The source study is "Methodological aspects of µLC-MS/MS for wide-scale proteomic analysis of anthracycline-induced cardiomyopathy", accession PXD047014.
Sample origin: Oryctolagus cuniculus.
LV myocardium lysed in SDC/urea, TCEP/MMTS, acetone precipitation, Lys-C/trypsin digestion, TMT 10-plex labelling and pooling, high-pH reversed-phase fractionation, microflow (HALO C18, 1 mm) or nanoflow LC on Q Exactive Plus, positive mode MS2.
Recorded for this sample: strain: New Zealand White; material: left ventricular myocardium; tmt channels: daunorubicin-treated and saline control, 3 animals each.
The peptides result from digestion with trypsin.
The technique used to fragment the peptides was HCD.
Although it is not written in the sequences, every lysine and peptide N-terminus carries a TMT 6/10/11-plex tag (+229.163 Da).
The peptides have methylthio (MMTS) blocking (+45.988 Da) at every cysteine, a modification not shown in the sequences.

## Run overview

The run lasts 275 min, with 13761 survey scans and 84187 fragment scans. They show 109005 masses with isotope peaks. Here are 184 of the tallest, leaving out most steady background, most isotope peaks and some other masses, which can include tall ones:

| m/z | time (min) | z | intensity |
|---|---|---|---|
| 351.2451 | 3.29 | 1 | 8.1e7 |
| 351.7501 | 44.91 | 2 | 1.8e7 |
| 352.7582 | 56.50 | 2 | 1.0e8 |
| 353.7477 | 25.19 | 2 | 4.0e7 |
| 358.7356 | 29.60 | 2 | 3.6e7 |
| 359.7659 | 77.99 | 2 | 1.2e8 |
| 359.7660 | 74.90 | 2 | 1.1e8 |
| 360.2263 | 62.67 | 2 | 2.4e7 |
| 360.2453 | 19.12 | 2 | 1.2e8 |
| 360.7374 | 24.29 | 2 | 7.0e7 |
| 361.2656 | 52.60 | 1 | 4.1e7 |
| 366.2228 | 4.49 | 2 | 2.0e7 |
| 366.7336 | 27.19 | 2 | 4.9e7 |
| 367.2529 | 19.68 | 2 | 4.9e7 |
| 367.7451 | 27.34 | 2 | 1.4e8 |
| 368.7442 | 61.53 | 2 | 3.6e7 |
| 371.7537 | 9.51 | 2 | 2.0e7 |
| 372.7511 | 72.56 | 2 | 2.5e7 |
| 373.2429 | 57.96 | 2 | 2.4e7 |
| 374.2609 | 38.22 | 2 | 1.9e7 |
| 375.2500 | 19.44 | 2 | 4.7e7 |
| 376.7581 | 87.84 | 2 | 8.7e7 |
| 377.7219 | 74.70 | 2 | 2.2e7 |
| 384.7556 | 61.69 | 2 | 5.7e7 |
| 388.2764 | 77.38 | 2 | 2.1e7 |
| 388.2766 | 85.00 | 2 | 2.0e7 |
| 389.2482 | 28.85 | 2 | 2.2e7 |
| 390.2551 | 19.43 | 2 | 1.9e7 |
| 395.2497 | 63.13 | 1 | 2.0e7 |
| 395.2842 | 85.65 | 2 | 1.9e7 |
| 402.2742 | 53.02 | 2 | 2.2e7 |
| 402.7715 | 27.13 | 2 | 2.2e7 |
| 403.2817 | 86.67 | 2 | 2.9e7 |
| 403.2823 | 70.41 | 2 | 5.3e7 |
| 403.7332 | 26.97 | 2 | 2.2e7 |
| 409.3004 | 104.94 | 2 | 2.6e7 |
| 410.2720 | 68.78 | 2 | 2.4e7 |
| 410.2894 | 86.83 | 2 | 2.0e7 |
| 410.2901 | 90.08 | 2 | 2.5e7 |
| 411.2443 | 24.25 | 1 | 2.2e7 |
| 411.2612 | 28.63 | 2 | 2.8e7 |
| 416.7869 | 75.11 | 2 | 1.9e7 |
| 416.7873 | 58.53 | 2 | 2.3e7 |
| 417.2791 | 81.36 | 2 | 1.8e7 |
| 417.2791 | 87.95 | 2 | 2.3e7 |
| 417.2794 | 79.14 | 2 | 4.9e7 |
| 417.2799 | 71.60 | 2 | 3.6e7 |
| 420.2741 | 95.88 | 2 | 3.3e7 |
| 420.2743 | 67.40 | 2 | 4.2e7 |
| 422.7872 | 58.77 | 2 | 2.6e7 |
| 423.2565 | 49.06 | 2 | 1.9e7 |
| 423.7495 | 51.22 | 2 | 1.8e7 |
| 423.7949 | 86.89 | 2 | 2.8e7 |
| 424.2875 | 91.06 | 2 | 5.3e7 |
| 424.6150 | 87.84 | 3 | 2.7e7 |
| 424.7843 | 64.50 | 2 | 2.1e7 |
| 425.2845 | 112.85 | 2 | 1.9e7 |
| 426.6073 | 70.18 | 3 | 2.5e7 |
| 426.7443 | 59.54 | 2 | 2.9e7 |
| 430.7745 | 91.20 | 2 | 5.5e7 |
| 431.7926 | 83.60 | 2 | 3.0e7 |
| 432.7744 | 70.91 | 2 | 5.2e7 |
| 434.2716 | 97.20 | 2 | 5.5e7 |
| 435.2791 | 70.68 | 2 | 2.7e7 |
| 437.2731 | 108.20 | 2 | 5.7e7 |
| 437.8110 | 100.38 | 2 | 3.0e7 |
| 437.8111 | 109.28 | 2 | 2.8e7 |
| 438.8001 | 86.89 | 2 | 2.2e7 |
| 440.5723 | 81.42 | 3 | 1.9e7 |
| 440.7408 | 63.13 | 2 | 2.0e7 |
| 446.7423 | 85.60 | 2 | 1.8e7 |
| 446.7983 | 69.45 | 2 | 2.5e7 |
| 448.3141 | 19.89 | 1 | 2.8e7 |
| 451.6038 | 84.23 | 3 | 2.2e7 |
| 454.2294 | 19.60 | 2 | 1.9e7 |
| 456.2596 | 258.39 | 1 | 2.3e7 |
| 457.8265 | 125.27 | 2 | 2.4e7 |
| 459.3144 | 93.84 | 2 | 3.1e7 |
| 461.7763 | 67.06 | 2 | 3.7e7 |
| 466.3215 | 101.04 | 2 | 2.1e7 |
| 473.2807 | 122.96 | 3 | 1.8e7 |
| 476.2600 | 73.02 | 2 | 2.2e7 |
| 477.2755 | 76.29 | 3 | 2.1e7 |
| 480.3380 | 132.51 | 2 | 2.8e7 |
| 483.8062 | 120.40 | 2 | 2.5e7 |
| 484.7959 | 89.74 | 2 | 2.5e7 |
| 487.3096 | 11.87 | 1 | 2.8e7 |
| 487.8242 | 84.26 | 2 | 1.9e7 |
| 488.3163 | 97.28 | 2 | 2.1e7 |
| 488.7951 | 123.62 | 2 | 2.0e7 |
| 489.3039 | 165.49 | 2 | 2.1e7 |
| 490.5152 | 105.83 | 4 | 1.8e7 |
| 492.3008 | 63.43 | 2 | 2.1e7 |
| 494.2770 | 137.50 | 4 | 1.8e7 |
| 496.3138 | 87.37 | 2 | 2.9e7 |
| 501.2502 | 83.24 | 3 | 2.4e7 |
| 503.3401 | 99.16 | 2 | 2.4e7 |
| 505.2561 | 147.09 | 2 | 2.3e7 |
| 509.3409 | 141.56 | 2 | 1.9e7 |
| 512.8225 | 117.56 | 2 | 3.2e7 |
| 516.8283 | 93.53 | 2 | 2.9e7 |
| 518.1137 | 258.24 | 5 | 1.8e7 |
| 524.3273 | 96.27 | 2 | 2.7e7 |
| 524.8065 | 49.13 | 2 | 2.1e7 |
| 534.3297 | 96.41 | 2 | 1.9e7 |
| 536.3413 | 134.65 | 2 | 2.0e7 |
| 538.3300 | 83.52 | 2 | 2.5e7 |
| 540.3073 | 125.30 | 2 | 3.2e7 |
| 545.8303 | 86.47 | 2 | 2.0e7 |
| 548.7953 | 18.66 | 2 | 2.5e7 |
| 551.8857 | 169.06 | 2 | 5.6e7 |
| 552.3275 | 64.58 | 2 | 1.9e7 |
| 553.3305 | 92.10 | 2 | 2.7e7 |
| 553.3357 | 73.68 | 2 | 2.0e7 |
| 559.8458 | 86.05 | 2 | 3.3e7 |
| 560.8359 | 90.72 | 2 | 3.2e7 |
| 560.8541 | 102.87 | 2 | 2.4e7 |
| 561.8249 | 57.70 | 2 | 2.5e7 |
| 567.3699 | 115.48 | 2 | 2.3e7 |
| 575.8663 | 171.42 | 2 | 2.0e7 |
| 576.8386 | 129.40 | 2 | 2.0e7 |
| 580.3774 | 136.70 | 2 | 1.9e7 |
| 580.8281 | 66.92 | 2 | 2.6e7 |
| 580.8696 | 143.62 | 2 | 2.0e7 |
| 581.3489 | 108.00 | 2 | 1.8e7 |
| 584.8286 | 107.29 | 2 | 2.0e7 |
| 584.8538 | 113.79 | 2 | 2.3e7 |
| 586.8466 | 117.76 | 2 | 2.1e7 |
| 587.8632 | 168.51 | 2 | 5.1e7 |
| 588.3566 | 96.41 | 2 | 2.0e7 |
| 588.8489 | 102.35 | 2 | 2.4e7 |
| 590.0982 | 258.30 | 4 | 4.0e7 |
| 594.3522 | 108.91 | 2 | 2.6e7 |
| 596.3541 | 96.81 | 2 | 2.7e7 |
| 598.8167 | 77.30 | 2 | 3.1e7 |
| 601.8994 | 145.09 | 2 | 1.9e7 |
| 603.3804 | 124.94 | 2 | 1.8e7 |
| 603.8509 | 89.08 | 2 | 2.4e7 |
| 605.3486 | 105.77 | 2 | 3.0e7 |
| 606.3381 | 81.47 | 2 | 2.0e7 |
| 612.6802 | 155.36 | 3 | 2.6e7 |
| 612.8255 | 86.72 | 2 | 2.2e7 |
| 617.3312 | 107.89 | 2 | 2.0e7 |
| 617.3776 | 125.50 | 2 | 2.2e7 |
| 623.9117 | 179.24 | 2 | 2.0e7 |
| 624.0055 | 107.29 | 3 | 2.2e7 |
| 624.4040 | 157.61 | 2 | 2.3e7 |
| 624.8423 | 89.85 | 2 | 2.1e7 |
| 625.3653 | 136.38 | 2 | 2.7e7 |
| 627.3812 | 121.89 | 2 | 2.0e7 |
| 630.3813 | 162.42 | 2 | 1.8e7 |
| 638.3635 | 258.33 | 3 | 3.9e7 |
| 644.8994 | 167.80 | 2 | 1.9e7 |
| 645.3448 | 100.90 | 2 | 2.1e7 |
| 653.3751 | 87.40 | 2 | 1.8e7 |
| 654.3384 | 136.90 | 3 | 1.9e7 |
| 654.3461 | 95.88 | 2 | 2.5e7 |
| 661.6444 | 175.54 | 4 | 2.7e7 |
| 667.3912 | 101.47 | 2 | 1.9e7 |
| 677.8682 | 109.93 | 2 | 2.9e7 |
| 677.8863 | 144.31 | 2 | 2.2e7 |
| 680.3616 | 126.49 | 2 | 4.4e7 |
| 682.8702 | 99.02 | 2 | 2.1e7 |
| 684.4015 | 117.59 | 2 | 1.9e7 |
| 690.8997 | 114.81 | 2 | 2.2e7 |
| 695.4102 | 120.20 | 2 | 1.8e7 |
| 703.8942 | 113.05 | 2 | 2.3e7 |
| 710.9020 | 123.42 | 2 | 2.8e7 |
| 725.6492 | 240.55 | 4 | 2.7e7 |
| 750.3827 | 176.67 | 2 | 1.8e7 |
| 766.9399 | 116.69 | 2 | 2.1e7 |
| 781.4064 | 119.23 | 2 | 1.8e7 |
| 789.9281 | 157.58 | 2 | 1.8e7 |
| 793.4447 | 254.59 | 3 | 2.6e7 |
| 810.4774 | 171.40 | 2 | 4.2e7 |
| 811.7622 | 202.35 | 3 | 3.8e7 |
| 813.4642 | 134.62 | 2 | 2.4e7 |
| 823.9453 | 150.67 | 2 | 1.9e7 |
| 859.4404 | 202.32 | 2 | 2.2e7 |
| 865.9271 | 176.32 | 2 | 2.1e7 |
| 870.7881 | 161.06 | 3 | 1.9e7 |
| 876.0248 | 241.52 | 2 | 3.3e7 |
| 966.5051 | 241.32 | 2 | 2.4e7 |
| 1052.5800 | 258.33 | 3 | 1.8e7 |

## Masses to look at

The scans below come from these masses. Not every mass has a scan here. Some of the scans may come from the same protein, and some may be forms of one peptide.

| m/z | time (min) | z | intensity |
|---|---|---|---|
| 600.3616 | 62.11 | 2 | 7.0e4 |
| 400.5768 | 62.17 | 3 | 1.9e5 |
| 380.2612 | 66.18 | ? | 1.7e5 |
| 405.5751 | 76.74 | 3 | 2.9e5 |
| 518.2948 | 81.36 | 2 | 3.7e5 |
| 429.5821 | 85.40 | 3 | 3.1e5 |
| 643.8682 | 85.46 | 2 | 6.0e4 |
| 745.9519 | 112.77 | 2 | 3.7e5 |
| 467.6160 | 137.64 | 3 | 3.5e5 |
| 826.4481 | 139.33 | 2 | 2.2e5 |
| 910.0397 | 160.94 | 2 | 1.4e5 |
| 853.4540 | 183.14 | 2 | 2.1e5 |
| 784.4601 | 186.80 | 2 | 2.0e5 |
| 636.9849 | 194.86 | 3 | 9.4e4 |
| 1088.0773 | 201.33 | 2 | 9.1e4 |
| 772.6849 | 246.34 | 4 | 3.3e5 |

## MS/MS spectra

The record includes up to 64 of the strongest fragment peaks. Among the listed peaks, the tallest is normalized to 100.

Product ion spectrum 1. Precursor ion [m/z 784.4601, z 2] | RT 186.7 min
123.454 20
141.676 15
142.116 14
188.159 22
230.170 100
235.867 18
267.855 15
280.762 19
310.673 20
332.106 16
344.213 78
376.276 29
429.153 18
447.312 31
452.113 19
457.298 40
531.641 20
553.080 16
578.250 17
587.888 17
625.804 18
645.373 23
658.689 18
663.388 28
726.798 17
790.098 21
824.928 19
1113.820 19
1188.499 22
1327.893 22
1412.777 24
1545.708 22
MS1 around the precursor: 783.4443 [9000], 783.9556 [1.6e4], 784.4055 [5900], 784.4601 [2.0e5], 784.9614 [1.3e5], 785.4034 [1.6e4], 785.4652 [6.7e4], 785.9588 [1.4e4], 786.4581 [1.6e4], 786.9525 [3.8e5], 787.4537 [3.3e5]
Candidate sequences:
  NISTFISEAK (confidence 0.99)
Protein: Nebulette (NEBL, A0A5F9DFW8)
Peaks accounted for:
230.170 tag ion
344.213 b1
457.298 b2
447.312 y2
376.276 y1
663.388 y4
645.373 b4

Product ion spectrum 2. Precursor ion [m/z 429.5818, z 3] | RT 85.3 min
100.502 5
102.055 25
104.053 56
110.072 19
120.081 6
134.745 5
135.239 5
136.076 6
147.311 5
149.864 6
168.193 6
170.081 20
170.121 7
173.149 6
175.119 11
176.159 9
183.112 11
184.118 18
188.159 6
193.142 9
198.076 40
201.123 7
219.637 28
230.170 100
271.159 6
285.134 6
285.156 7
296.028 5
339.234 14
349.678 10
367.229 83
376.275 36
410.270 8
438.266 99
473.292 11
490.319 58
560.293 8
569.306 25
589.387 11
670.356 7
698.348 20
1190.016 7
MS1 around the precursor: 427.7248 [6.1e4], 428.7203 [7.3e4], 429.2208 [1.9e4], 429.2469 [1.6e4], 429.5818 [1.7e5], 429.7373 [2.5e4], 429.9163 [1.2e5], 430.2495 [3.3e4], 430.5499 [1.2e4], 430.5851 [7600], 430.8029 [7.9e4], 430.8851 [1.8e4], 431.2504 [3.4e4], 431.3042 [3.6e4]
Candidate sequences:
  HAMEVNK (confidence 0.99)
Protein: Nebulette (NEBL, A0A5F9DFW8)
Peaks accounted for:
230.170 tag ion
438.266 b2
367.229 b1
490.319 y2
104.053 Imm-M
376.275 y1
219.637 b2 2+
102.055 Imm-E
569.306 b3
698.348 b4
110.072 Imm-H
184.118 b1 2+
339.234 a1
589.387 y3
473.292 y2-NH3
349.678 b4 2+
410.270 a2
285.156 b3 2+
670.356 a4

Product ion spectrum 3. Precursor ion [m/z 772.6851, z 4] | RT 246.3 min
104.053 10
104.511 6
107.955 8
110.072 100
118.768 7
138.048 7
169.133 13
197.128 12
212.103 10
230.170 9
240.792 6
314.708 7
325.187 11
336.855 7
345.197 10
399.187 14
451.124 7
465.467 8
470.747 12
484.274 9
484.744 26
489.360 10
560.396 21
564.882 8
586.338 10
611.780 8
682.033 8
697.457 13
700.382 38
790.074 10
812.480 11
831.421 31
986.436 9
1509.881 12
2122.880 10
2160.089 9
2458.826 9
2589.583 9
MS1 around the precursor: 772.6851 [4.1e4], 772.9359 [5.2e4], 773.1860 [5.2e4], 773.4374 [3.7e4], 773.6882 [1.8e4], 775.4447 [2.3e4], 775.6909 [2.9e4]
Candidate sequences:
  DIQNMHVPVSDLPNLLFLDHALK (confidence 0.90)
Protein: Nebulette (NEBL, A0A5F9DFW8)
Peaks accounted for:
110.072 Imm-H
700.382 b4
831.421 b5
484.744 b6 2+
560.396 y3
399.187 internal-PVSD
169.133 internal-VP-CO
697.457 y4
197.128 internal-VP
325.187 internal-LPN
812.480 y5
586.338 b3
104.053 Imm-M
212.103 internal-PN
489.360 y2
345.197 b1
230.170 tag ion

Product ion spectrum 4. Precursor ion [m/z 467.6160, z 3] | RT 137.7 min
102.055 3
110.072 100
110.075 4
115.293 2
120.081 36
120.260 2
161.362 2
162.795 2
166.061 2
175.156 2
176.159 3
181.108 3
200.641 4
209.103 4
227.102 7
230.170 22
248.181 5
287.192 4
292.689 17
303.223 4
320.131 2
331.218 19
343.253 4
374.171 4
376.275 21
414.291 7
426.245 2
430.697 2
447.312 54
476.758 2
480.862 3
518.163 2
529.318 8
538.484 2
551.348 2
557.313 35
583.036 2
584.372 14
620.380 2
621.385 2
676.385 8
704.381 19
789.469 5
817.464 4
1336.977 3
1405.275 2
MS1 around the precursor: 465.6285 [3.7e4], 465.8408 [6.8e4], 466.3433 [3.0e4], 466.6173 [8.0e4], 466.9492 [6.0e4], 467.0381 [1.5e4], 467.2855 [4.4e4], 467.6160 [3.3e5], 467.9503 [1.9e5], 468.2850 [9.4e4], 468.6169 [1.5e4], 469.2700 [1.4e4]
Candidate sequences:
  TPEFLHAK (confidence 0.99)
Protein: Nebulette (NEBL, A0A5F9DFW8)
Peaks accounted for:
110.072 Imm-H
447.312 y2
120.081 Imm-F
557.313 b3
230.170 tag ion
376.275 y1
704.381 b4
331.218 b1
292.689 y3 2+
584.372 y3
529.318 a3
676.385 a4
227.102 internal-PE
789.469 a5
374.171 internal-PEF
817.464 b5
209.103 internal-HA
303.223 a1
181.108 internal-HA-CO
102.055 Imm-E

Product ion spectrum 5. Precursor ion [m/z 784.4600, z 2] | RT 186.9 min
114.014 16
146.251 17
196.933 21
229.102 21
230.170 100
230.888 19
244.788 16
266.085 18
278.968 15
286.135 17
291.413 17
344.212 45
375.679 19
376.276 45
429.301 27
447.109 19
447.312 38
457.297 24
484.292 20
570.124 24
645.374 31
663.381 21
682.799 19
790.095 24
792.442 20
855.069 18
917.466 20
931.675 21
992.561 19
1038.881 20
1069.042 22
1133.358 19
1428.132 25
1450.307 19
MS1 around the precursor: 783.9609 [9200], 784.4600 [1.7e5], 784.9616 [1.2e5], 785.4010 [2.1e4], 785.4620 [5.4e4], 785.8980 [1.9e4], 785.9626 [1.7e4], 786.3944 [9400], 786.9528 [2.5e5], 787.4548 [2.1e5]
The same precursor as scan 1 and at about the same time. Shared peaks include that scan's b1, b2, b4, y1, y2 and y4.
Candidate sequences:
  NISTFISEAK (confidence 0.99)
Protein: Nebulette (NEBL, A0A5F9DFW8)
Peaks accounted for:
230.170 tag ion
376.276 y1
344.212 b1
447.312 y2
645.374 b4
429.301 a2
457.297 b2
663.381 y4
792.442 b5
992.561 b7

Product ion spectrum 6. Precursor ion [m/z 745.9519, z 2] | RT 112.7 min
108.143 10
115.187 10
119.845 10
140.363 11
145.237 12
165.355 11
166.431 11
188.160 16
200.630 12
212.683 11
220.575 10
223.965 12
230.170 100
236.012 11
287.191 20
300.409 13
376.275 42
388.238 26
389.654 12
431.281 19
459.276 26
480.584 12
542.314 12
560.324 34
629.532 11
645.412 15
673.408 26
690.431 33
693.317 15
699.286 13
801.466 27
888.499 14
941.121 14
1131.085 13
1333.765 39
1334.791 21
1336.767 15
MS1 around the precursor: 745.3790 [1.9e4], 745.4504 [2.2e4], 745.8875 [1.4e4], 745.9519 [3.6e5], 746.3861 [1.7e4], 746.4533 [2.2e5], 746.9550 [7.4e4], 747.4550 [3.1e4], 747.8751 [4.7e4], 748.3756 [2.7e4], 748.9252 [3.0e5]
Candidate sequences:
  GTATLQSQVK (confidence 0.99)
Protein: Nebulette (NEBL, A0A5F9DFW8)
Peaks accounted for:
230.170 tag ion
376.275 y1
560.324 b4
690.431 y4
801.466 b6
459.276 b3
388.238 b2
673.408 b5
287.191 b1
431.281 a3
645.412 a5
888.499 b7
542.314 b4-H2O

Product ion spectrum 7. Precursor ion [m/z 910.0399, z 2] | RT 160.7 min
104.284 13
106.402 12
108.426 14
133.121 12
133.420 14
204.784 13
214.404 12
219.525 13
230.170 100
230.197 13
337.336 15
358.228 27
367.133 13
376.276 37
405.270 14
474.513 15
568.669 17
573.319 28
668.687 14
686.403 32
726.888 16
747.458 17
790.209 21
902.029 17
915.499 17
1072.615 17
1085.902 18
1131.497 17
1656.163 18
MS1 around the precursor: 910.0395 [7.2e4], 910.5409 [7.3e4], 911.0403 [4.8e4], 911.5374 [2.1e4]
Candidate sequences:
  QSQLATTLASNVK (confidence 0.90)
Protein: Nebulette (NEBL, A0A5F9DFW8)
Peaks accounted for:
230.170 tag ion
376.276 y1
686.403 b4
573.319 b3
358.228 b1
1072.615 b8
747.458 y5

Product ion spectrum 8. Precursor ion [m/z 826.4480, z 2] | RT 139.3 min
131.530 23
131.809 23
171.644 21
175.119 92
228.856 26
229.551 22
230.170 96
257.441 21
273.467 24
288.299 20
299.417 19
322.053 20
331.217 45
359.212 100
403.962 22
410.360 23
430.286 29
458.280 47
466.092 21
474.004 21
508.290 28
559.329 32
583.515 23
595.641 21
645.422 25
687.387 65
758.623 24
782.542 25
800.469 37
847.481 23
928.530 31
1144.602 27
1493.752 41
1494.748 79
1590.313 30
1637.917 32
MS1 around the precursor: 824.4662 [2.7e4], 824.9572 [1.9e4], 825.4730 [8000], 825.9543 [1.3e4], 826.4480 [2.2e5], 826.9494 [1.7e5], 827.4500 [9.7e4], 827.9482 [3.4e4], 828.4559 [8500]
Candidate sequences:
  EVTQLQSEVAYR (confidence 0.99)
Protein: Nebulette (NEBL, A0A5F9DFW8)
Peaks accounted for:
359.212 b1
230.170 tag ion
175.119 y1
687.387 b4
458.280 b2
331.217 a1
800.469 b5
559.329 b3
928.530 b6
430.286 a2
508.290 y4
1144.602 b8

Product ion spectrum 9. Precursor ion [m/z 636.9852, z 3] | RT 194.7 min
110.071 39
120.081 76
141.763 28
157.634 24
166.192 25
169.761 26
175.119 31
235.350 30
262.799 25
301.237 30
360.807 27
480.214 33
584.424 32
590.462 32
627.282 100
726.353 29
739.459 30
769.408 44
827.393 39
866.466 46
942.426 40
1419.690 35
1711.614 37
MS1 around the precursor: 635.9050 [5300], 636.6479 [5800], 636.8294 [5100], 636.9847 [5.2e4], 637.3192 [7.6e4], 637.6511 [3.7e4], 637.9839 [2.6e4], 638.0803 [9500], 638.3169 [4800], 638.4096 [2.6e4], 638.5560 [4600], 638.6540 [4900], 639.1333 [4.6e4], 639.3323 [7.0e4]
Candidate sequences:
  CTFVTDTPMLNHVR (confidence 0.99)
Protein: Nebulette (NEBL, A0A5F9DFW8)
Peaks accounted for:
627.282 b3
120.081 Imm-F
866.466 y7
769.408 y6
942.426 b6
110.071 Imm-H
827.393 b5
480.214 b2
175.119 y1
726.353 b4

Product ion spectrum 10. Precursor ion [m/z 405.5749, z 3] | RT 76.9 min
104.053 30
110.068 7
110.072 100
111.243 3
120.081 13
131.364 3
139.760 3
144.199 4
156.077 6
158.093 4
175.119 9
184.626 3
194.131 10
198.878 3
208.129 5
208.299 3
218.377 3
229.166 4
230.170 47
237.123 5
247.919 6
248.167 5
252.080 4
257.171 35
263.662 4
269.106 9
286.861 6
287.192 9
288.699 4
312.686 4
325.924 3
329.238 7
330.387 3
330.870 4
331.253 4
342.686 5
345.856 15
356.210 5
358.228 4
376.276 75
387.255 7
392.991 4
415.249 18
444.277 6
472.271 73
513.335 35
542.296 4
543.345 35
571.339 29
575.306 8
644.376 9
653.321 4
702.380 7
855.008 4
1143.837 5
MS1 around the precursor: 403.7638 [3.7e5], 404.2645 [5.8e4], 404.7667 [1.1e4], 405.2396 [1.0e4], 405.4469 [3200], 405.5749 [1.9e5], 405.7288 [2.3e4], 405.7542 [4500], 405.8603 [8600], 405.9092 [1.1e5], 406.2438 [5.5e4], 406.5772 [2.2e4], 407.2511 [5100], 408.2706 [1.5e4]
Candidate sequences:
  GQGVMHK (confidence 0.99)
Protein: Nebulette (NEBL, A0A5F9DFW8)
Peaks accounted for:
110.072 Imm-H
376.276 y1
472.271 b3
230.170 tag ion
257.171 y2 2+
543.345 a4
513.335 y2
104.053 Imm-M
571.339 b4
415.249 b2
644.376 y3
287.192 b1
269.106 internal-MH
702.380 b5
387.255 a2
444.277 a3

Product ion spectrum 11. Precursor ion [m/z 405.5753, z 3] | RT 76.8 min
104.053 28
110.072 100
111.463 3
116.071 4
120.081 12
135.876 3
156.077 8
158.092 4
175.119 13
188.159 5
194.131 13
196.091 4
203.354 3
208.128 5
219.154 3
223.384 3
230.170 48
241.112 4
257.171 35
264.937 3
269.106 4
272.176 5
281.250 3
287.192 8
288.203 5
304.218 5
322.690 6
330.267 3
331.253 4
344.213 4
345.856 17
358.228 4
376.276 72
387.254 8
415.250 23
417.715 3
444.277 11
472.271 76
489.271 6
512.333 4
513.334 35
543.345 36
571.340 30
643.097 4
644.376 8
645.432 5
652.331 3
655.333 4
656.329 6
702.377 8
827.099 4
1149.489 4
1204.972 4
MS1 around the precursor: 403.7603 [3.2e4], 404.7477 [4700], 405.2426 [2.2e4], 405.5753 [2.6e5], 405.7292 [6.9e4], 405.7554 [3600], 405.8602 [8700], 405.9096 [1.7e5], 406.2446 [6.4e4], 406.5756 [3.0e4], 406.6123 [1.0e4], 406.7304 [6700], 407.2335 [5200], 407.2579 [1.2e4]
Same precursor as scan 10 and at about the same time. Shared peaks include scan 10's b2, b3, b4, b5, y1, y2, y2 2+ and y3.
Candidate sequences:
  GQGVMHK (confidence 0.99)
Protein: Nebulette (NEBL, A0A5F9DFW8)
Peaks accounted for:
110.072 Imm-H
472.271 b3
376.276 y1
230.170 tag ion
543.345 a4
513.334 y2
257.171 y2 2+
571.340 b4
104.053 Imm-M
415.250 b2
444.277 a3
644.376 y3
387.254 a2
702.377 b5
287.192 b1
322.690 y3 2+
269.106 internal-MH
241.112 internal-MH-CO

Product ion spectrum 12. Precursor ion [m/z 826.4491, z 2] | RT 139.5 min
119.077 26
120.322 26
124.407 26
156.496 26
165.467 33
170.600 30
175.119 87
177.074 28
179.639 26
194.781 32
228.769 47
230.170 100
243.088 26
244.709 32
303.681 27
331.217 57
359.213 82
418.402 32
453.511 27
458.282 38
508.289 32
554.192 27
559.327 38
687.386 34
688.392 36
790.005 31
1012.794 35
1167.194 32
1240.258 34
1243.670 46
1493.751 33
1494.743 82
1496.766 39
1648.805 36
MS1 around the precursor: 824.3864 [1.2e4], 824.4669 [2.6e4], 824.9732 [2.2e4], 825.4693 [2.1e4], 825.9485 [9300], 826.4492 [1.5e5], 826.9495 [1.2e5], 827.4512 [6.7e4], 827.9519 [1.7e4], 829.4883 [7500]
The same precursor as scan 8 and at about the same time. The peaks in common include scan 8's b1, b2, b3, b4, y1 and y4.
Candidate sequences:
  EVTQLQSEVAYR (confidence 0.99)
Protein: Nebulette (NEBL, A0A5F9DFW8)
Peaks accounted for:
230.170 tag ion
175.119 y1
359.213 b1
331.217 a1
1243.670 b9
559.327 b3
458.282 b2
687.386 b4
508.289 y4

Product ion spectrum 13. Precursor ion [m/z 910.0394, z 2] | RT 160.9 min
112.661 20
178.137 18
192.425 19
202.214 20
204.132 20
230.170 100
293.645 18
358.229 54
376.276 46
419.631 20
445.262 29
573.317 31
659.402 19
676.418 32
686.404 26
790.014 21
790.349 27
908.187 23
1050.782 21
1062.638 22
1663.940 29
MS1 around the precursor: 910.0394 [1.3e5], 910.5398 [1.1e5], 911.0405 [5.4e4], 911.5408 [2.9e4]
The same precursor as scan 7 and at about the same time. Shared peaks include scan 7's b1, b3, b4 and y1.
Candidate sequences:
  QSQLATTLASNVK (confidence 0.99)
Protein: Nebulette (NEBL, A0A5F9DFW8)
Peaks accounted for:
230.170 tag ion
358.229 b1
376.276 y1
676.418 y4
573.317 b3
445.262 b2
686.404 b4
1062.638 y8

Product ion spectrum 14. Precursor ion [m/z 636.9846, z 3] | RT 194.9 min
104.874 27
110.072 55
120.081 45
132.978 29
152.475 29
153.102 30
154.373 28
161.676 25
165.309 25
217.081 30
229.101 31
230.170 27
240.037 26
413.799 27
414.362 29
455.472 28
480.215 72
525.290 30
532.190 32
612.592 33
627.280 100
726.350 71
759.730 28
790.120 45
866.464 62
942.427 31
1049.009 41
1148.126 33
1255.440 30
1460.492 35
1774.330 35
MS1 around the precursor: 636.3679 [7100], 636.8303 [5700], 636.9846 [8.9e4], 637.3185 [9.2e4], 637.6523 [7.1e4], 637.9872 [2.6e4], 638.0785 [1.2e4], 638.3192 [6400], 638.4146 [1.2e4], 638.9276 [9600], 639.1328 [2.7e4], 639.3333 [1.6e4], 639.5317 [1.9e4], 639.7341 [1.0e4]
Same precursor as scan 9 and at about the same time. Recurring here: scan 9's b2, b3, b4, b6 and y7.
Candidate sequences:
  CTFVTDTPMLNHVR (confidence 0.90)
Protein: Nebulette (NEBL, A0A5F9DFW8)
Peaks accounted for:
627.280 b3
480.215 b2
726.350 b4
866.464 y7
110.072 Imm-H
120.081 Imm-F
942.427 b6
525.290 y4
230.170 tag ion

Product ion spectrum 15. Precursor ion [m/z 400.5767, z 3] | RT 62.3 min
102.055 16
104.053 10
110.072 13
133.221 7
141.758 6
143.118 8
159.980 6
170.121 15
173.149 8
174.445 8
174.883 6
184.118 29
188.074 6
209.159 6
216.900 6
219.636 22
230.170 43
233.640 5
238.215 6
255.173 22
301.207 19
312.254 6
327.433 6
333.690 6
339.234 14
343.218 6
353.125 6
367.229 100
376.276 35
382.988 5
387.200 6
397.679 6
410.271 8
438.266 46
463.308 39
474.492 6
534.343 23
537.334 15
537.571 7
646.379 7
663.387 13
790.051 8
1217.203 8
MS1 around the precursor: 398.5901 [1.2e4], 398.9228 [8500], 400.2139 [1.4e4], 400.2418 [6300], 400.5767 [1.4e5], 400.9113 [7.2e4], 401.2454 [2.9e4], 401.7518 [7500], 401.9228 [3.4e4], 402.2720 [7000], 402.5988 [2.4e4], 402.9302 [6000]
Candidate sequences:
  HAVEASK (confidence 0.99)
Protein: Nebulette (NEBL, A0A5F9DFW8)
Peaks accounted for:
367.229 b1
438.266 b2
230.170 tag ion
463.308 y2
376.276 y1
184.118 b1 2+
534.343 y3
219.636 b2 2+
102.055 Imm-E
537.334 b3
339.234 a1
110.072 Imm-H
663.387 y4
410.271 a2
333.690 b4 2+

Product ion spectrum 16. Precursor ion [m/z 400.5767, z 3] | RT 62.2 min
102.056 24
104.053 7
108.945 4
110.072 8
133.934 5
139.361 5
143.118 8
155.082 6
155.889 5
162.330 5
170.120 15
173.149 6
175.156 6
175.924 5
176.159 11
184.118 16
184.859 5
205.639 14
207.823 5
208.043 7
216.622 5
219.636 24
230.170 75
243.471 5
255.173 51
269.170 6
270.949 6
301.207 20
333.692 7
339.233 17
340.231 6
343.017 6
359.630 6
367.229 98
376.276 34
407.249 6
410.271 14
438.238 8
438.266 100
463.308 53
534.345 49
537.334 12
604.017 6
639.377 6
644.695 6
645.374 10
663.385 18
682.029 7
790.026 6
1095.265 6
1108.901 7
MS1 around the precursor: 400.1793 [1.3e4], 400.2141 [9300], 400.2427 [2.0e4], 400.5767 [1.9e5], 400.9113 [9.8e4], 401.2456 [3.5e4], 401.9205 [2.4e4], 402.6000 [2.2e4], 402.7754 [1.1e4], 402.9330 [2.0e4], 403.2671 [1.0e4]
The same precursor as scan 15 and at about the same time. The peaks in common include that scan's b2, b2 2+, b3, b4 2+, y1, y2, y3 and y4.
Candidate sequences:
  HAVEASK (confidence 0.99)
Protein: Nebulette (NEBL, A0A5F9DFW8)
Peaks accounted for:
438.266 b2
367.229 b1
230.170 tag ion
463.308 y2
534.345 y3
376.276 y1
102.056 Imm-E
219.636 b2 2+
663.385 y4
339.233 a1
184.118 b1 2+
410.271 a2
537.334 b3
645.374 y4-H2O
110.072 Imm-H
333.692 b4 2+
269.170 b3 2+

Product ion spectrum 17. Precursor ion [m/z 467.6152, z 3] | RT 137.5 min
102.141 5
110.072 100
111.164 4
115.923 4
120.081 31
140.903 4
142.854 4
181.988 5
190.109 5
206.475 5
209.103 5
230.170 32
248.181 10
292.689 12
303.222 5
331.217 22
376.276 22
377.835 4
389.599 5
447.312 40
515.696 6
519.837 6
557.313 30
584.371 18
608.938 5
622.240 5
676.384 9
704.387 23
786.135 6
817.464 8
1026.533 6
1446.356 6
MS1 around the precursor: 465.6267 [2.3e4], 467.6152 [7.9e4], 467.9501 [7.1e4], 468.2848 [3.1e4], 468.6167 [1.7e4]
The same precursor as scan 4 and at about the same time. Shared peaks include that scan's b1, b3, b4, b5, y1, y2, y3 and y3 2+.
Candidate sequences:
  TPEFLHAK (confidence 0.99)
Protein: Nebulette (NEBL, A0A5F9DFW8)
Peaks accounted for:
110.072 Imm-H
447.312 y2
230.170 tag ion
120.081 Imm-F
557.313 b3
704.387 b4
376.276 y1
331.217 b1
584.371 y3
292.689 y3 2+
676.384 a4
817.464 b5
303.222 a1
209.103 internal-HA

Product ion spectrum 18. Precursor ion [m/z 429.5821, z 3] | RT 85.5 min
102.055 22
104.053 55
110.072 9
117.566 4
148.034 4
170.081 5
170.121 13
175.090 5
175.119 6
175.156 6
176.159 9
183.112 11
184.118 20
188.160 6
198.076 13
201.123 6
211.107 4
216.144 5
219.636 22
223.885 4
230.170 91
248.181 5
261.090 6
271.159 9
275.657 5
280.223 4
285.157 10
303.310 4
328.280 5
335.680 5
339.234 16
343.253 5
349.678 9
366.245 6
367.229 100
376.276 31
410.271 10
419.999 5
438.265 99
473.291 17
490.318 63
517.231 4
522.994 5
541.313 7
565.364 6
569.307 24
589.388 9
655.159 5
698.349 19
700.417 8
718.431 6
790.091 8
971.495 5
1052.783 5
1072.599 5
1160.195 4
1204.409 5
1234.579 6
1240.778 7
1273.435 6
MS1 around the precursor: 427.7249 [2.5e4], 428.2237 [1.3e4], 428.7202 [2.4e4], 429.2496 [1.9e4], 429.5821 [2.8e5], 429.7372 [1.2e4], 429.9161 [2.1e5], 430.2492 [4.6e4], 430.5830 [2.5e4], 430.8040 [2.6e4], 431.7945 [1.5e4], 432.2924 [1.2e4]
The same precursor as scan 2 and at about the same time. The peaks in common include that scan's b2 2+, b3, b3 2+, b4, b4 2+, y1, y2 and y3.
Candidate sequences:
  HAMEVNK (confidence 0.99)
Protein: Nebulette (NEBL, A0A5F9DFW8)
Peaks accounted for:
367.229 b1
438.265 b2
230.170 tag ion
490.318 y2
104.053 Imm-M
376.276 y1
569.307 b3
102.055 Imm-E
219.636 b2 2+
184.118 b1 2+
698.349 b4
473.291 y2-NH3
339.234 a1
410.271 a2
285.157 b3 2+
589.388 y3
349.678 b4 2+
110.072 Imm-H
700.417 y4-H2O
541.313 a3
718.431 y4
261.090 internal-ME

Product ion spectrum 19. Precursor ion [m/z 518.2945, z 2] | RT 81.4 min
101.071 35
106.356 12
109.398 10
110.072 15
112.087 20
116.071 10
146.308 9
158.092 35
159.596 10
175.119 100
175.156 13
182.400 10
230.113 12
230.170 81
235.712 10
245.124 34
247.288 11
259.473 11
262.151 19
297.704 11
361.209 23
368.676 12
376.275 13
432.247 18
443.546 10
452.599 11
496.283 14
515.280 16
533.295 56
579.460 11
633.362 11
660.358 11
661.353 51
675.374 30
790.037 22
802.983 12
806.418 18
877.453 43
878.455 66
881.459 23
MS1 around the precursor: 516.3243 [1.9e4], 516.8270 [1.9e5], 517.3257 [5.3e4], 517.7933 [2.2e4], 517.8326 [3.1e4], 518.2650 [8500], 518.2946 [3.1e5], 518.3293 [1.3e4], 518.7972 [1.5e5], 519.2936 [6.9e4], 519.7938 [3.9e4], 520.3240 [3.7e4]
Candidate sequences:
  MATQISR (confidence 0.90)
Protein: Nebulette (NEBL, A0A5F9DFW8)
Peaks accounted for:
175.119 y1
230.170 tag ion
533.295 b3
661.353 b4
101.071 Imm-Q
158.092 y1-NH3
245.124 y2-NH3
675.374 y6
361.209 b1
112.087 Imm-R-NH3
262.151 y2
432.247 b2
515.280 b3-H2O
230.113 internal-TQ
633.362 a4

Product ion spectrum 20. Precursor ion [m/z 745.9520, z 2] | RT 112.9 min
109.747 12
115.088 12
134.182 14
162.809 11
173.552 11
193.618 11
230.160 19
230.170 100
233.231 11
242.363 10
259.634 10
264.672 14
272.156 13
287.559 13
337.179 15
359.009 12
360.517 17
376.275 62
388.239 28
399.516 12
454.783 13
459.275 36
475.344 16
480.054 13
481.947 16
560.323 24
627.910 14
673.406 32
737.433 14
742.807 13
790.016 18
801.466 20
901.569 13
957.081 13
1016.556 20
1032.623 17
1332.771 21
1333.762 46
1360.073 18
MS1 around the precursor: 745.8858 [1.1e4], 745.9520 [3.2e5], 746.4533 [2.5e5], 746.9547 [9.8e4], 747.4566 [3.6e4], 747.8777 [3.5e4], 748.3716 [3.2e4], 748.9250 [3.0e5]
Same precursor as scan 6 and at about the same time. Recurring here: scan 6's b2, b3, b4, b5, b6 and y1.
Candidate sequences:
  GTATLQSQVK (confidence 0.99)
Protein: Nebulette (NEBL, A0A5F9DFW8)
Peaks accounted for:
230.170 tag ion
376.275 y1
459.275 b3
673.406 b5
388.239 b2
560.323 b4
1016.556 b8
801.466 b6
1032.623 y7
475.344 y2
737.433 precursor-NH3 2+

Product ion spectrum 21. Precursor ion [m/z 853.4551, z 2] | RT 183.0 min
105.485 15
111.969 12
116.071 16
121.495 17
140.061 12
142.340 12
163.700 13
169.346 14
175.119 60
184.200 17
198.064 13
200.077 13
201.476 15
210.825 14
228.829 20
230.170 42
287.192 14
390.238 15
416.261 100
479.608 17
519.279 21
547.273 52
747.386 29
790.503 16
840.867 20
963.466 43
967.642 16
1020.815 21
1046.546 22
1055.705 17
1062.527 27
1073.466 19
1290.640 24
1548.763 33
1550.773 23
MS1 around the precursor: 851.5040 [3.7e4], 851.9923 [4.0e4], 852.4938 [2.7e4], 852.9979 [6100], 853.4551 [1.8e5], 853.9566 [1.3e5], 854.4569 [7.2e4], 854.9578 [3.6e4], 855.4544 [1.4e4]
Candidate sequences:
  GMELSSEVLDIQR (confidence 0.99)
Protein: Nebulette (NEBL, A0A5F9DFW8)
Peaks accounted for:
416.261 y3
175.119 y1
547.273 b3
963.466 b7
230.170 tag ion
747.386 b5
1062.527 b8
1290.640 b10
1046.546 y9
519.279 a3
390.238 a2
287.192 b1

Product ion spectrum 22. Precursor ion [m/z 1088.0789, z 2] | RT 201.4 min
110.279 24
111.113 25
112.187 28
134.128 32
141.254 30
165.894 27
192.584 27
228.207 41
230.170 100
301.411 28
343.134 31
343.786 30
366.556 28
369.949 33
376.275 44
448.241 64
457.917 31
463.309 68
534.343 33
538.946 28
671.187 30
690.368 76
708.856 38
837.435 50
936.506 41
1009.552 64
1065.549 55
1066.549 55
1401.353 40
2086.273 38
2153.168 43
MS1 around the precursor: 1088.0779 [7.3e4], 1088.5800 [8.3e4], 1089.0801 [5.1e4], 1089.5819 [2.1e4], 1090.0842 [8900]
Candidate sequences:
  SMLEFVETPSYQASK (confidence 0.99)
Protein: Nebulette (NEBL, A0A5F9DFW8)
Peaks accounted for:
230.170 tag ion
690.368 b4
463.309 y2
1009.552 y7
448.241 b2
1066.549 b7 M+1
1065.549 b7
837.435 b5
376.275 y1
936.506 b6
534.343 y3

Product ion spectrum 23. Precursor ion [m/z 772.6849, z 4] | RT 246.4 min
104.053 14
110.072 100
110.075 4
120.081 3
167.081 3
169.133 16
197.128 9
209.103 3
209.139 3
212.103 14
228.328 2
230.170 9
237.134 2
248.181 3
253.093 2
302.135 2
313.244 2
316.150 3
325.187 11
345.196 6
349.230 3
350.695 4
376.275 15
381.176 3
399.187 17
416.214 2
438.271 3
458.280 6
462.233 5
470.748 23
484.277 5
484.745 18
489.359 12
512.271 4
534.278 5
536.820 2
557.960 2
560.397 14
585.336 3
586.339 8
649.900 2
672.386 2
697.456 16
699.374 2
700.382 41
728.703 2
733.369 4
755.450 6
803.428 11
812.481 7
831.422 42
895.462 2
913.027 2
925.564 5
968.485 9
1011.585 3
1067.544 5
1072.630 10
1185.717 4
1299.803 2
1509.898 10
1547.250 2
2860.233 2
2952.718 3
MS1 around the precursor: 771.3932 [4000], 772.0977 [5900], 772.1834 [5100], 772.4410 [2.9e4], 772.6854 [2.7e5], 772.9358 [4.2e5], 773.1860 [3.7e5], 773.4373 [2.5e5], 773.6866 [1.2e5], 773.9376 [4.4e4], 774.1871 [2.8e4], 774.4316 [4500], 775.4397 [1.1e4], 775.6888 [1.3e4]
Same precursor as scan 3 and at about the same time. The peaks in common include scan 3's b3, b4, b5, b6 2+, y2, y3, y4 and y5.
Candidate sequences:
  DIQNMHVPVSDLPNLLFLDHALK (confidence 0.99)
Protein: Nebulette (NEBL, A0A5F9DFW8)
Peaks accounted for:
110.072 Imm-H
831.422 b5
700.382 b4
484.745 b6 2+
399.187 internal-PVSD
169.133 internal-VP-CO
697.456 y4
376.275 y1
104.053 Imm-M
560.397 y3
212.103 internal-PN
489.359 y2
803.428 a5
325.187 internal-LPN
1072.630 y7
1509.898 y11
197.128 internal-VP
968.485 b6
230.170 tag ion
586.339 b3
812.481 y5
458.280 b2
755.450 y11 2+
345.196 b1
925.564 y6
1067.544 b7
534.278 b7 2+
512.271 internal-PVSDL
733.369 b11 2+
1185.717 y8
209.139 internal-HV-CO
120.081 Imm-F
349.230 y4 2+
585.336 internal-PNLLF
438.271 internal-LPNL
316.150 internal-SDL
209.103 internal-HA
536.820 y7 2+
895.462 b14 2+
253.093 internal-DH
237.134 internal-HV
672.386 a4
302.135 internal-VSD
649.900 y9 2+
913.027 y14 2+

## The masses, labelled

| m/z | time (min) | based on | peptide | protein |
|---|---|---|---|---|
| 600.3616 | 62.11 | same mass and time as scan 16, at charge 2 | HAVEASK | NEBL |
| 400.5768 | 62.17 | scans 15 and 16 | HAVEASK | NEBL |
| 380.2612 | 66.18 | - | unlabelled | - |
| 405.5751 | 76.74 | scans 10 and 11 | GQGVMHK | NEBL |
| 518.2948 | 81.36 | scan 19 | MATQISR | NEBL |
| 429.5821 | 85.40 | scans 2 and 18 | HAMEVNK | NEBL |
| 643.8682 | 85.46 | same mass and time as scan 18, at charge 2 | HAMEVNK | NEBL |
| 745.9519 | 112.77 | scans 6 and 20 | GTATLQSQVK | NEBL |
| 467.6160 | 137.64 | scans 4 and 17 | TPEFLHAK | NEBL |
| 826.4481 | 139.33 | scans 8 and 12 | EVTQLQSEVAYR | NEBL |
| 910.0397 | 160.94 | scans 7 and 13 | QSQLATTLASNVK | NEBL |
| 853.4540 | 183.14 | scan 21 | GMELSSEVLDIQR | NEBL |
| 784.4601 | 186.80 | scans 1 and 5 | NISTFISEAK | NEBL |
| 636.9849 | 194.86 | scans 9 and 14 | CTFVTDTPMLNHVR | NEBL |
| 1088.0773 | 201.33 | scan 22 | SMLEFVETPSYQASK | NEBL |
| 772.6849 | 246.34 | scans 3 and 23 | DIQNMHVPVSDLPNLLFLDHALK | NEBL |

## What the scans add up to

- Scans 1, 2, 3, 4, 5, 6, 7, 8, 9, 10, 11, 12, 13, 14, 15, 16, 17, 18, 19, 20, 21, 22 and 23: 13 peptides of Nebulette (NEBL, A0A5F9DFW8). These scans cover residues 65-88, 116-127, 150-156, 184-190, 200-206, 218-224, 256-268, 272-294, 329-338, 350-364, 394-401 and 424-436 of its 1014 residues.